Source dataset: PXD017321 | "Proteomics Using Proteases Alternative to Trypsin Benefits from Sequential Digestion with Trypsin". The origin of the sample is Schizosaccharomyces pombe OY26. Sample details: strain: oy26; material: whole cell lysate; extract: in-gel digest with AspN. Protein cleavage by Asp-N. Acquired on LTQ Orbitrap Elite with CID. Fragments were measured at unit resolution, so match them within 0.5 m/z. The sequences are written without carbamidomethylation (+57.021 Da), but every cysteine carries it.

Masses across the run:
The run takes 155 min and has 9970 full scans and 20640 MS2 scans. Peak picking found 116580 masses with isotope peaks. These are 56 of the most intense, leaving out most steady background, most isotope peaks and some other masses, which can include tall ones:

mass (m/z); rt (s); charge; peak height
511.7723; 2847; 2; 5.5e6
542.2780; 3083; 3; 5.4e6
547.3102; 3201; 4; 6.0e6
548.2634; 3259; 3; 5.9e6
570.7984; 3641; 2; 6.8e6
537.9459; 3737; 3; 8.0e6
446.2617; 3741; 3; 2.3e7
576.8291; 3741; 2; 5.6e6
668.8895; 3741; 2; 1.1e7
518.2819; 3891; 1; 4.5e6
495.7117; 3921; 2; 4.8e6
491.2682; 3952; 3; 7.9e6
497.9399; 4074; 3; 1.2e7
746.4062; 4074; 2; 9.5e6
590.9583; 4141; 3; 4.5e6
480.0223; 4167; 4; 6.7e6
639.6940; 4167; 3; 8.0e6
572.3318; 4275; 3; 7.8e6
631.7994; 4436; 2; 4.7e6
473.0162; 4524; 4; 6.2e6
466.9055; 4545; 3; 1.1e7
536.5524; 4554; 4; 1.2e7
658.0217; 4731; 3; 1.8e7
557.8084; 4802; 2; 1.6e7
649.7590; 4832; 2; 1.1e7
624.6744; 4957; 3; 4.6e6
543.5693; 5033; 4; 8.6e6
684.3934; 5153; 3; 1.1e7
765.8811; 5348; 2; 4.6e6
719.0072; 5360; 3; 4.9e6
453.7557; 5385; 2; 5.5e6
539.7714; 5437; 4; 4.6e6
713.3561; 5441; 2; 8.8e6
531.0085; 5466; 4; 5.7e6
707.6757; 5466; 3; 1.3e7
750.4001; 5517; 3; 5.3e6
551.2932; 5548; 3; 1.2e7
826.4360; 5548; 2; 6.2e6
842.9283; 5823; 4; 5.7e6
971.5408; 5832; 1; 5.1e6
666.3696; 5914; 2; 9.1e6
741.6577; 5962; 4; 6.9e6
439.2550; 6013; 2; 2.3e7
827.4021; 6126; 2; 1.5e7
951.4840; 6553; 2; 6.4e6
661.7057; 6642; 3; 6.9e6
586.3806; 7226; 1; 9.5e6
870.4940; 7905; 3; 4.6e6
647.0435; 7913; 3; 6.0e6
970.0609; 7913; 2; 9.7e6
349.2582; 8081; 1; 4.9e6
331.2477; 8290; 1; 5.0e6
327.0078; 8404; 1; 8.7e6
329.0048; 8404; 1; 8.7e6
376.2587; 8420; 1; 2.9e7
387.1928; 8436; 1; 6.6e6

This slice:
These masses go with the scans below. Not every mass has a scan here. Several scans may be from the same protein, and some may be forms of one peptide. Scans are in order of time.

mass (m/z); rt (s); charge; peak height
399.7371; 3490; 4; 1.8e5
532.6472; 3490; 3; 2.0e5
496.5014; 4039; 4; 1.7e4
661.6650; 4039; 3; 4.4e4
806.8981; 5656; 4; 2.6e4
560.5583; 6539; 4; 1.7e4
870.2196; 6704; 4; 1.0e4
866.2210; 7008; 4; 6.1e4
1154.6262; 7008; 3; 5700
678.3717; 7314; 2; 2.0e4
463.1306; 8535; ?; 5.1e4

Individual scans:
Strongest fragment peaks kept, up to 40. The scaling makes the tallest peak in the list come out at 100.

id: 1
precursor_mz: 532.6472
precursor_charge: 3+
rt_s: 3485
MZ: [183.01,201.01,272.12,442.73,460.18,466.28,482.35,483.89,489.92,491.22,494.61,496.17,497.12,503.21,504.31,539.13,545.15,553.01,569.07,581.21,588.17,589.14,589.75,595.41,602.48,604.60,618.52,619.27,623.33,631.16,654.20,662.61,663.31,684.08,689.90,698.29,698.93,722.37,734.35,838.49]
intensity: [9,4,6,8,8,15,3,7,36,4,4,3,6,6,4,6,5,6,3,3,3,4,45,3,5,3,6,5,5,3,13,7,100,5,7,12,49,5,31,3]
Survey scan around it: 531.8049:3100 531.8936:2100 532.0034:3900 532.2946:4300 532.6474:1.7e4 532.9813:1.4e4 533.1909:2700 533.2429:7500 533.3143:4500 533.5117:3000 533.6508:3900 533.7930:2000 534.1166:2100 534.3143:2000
Peak labels:
y8++	482.35
y9++ +I	539.13
y10++ +T	589.75
y11++ +F	663.31
y11+++	442.73
y12++ +A	698.29
y12+++	466.28
y13++ +A	734.35
y13+++	489.92
b2+ +[Acetyl]-SA	201.01
b3+ +A	272.12
y5-H2O+	602.48
y11-H2O++	654.20
b2-H2O+	183.01
Call: [Acetyl]-SAAFTISKKRKFVA (high, 99%)

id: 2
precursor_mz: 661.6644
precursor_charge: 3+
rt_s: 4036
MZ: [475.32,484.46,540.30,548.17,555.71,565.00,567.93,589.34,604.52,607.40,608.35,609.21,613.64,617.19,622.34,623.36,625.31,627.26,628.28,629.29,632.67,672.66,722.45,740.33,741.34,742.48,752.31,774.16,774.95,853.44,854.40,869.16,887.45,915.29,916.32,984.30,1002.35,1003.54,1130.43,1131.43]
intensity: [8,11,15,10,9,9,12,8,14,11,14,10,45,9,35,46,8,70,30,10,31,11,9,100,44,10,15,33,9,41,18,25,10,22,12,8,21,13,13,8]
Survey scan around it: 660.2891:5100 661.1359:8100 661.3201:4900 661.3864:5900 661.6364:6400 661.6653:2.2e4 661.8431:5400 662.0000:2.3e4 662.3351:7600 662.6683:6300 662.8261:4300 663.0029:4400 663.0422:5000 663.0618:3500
Peak labels:
y4+	540.30
y5+ +S	627.26
y6+ +I	740.33
y7+ +I	853.44
y15+++	623.36
b5+	589.34
b6+ +Y	752.31
b7+ +Y	915.29
b8+ +S	1002.35
b9+ +K	1130.43
b10++ +I	622.34
b12++ +IS	722.45
y10-H2O++	607.40
y5+ M+1	628.28
y6+ M+1	741.34
y7+ M+1	854.40
b7+ M+1	916.32
b8+ M+1	1003.54
b9+ M+1	1131.43
Call: DTSREYYSKIISTRTY (high, 99%)

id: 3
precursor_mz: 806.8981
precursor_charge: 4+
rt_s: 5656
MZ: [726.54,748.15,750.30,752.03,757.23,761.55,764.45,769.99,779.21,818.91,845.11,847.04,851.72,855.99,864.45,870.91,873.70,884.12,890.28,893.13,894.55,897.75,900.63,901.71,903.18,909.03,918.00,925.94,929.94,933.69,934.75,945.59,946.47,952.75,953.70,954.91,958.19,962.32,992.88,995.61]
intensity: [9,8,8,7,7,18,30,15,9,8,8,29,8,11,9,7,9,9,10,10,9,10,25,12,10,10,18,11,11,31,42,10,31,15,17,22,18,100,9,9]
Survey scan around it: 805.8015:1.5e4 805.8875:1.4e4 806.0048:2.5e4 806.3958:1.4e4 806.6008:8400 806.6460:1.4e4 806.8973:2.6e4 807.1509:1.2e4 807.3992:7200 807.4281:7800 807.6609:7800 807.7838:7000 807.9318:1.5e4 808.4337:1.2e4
Peak labels: no ion series assigned
Call: no reliable match

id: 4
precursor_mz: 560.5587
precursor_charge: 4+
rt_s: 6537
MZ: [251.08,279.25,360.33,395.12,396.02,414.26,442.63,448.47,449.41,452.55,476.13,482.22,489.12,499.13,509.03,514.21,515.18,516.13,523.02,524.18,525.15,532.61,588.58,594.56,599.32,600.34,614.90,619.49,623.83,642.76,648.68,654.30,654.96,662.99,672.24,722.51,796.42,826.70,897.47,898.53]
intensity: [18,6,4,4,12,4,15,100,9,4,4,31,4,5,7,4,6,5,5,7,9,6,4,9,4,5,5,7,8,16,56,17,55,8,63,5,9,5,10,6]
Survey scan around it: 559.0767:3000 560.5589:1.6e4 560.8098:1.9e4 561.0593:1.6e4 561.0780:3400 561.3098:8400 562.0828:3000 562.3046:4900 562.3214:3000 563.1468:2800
Peak labels:
y6++	360.33
y7++ +A	396.02
y8++ +L	452.55
y9++ +I	509.03
y11++ +QT	623.83
y12++ +P	672.24
y12+++	448.47
y13++ +T	722.51
y13+++	482.22
b2+ +DY	279.25
b6+	796.42
b7+ +T	897.47
a2+	251.08
a3+	414.26
b7+ M+1	898.53
Call: DYYKLLTPQTILAHAIHLE (high, 99%)

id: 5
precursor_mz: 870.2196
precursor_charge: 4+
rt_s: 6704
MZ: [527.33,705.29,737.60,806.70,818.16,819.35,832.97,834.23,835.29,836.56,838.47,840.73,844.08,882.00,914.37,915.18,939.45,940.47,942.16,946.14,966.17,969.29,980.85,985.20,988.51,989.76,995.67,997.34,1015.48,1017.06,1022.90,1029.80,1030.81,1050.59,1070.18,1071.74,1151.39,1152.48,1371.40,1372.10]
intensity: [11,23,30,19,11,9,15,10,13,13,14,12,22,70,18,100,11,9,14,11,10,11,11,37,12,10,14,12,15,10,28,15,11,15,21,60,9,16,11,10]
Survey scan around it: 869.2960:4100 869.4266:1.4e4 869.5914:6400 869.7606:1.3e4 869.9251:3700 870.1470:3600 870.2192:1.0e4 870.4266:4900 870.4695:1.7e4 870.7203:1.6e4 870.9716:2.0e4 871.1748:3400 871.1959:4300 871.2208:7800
Peak labels:
y6+	527.33
y8+ +PI	737.60
y9+ +V	836.56
b19++	1029.80
b23+++	844.08
b25++ +LV	1371.40
b28+++ +PIP	1017.06
Call: DRVGLIHSLATM[Oxidation]PTHPESVPFNLLVPIPGTPVG (fairly high, 90%)

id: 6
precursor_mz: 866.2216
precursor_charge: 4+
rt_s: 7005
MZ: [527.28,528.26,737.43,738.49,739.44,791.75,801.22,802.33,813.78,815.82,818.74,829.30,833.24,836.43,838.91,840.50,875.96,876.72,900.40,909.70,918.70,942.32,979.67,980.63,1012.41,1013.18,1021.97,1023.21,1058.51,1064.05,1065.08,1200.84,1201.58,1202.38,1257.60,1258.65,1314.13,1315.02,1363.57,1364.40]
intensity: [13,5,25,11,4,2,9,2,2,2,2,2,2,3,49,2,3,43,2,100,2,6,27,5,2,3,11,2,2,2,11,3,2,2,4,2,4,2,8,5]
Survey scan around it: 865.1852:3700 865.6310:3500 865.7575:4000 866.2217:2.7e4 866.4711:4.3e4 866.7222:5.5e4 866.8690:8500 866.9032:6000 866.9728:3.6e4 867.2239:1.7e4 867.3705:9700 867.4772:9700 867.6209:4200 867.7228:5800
Compared with scan 5, this peptide measures about 15.99 Da lighter. Recurring here: scan 5's y6+, y8+ and y9+. Shifted by that mass, divided by the ion's charge: that scan's b19++ to 1021.97, b23+++ to 838.91, b25++ to 1363.57.
Peak labels:
y6+	527.28
y8+ +PI	737.43
y9+ +V	836.43
b19++	1021.97
b22+++ +PFN	801.22
b23+++ +L	838.91
b25++ +LV	1363.57
b27+++ +PI	979.67
y6+ M+1	528.26
y8+ M+1	738.49
Call: DRVGLIHSLATMPTHPESVPFNLLVPIPGTPVG (fairly high, 90%)

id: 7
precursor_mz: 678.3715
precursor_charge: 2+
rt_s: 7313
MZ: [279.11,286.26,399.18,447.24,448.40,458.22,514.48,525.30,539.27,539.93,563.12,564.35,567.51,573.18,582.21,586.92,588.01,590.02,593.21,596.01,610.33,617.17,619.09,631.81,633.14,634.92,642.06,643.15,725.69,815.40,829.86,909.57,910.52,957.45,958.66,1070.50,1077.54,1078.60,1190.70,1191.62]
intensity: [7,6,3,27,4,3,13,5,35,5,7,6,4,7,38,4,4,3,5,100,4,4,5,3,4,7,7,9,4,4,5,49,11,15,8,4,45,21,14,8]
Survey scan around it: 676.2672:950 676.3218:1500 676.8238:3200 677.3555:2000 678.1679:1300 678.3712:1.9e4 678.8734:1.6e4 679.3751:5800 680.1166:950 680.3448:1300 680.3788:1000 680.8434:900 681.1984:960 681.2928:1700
Peak labels:
y2+ +IF	279.11
y4+ +PA	447.24
y5+ +Y	610.33
y8+ +PHL	957.45
y9+ +L	1070.50
b3+ +DGL	286.26
b4+ +L	399.18
b6+ +PH	633.14
b8+ +LY	909.57
b10+ +PA	1077.54
b10++	539.27
b11+ +I	1190.70
b11++	596.01
y4+ M+1	448.40
b8+ M+1	910.52
b10+ M+1	1078.60
b11+ M+1	1191.62
Call: DGLLPHLYPAIF (high, 99%)

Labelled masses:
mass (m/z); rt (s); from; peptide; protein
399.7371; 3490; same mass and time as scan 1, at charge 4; [Acetyl]-SAAFTISKKRKFVA; rps3
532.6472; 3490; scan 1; [Acetyl]-SAAFTISKKRKFVA; rps3
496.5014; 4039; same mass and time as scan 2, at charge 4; DTSREYYSKIISTRTY; bio2
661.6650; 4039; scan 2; DTSREYYSKIISTRTY; bio2
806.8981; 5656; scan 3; not assigned; -
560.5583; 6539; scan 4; DYYKLLTPQTILAHAIHLE; SPCC1672.03c
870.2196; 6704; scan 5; DRVGLIHSLATM[Oxidation]PTHPESVPFNLLVPIPGTPVG; bio2
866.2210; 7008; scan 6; DRVGLIHSLATMPTHPESVPFNLLVPIPGTPVG; bio2
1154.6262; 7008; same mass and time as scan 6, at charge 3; DRVGLIHSLATMPTHPESVPFNLLVPIPGTPVG; bio2
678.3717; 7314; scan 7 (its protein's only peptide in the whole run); DGLLPHLYPAIF; SPBC1105.01 (rests on one peptide)
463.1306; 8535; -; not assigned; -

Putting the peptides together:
- Scans 2, 5 and 6: 2 peptides of Biotin synthase (bio2, O59778). These scans cover residues 173-188 and 219-251 of its 363 residues.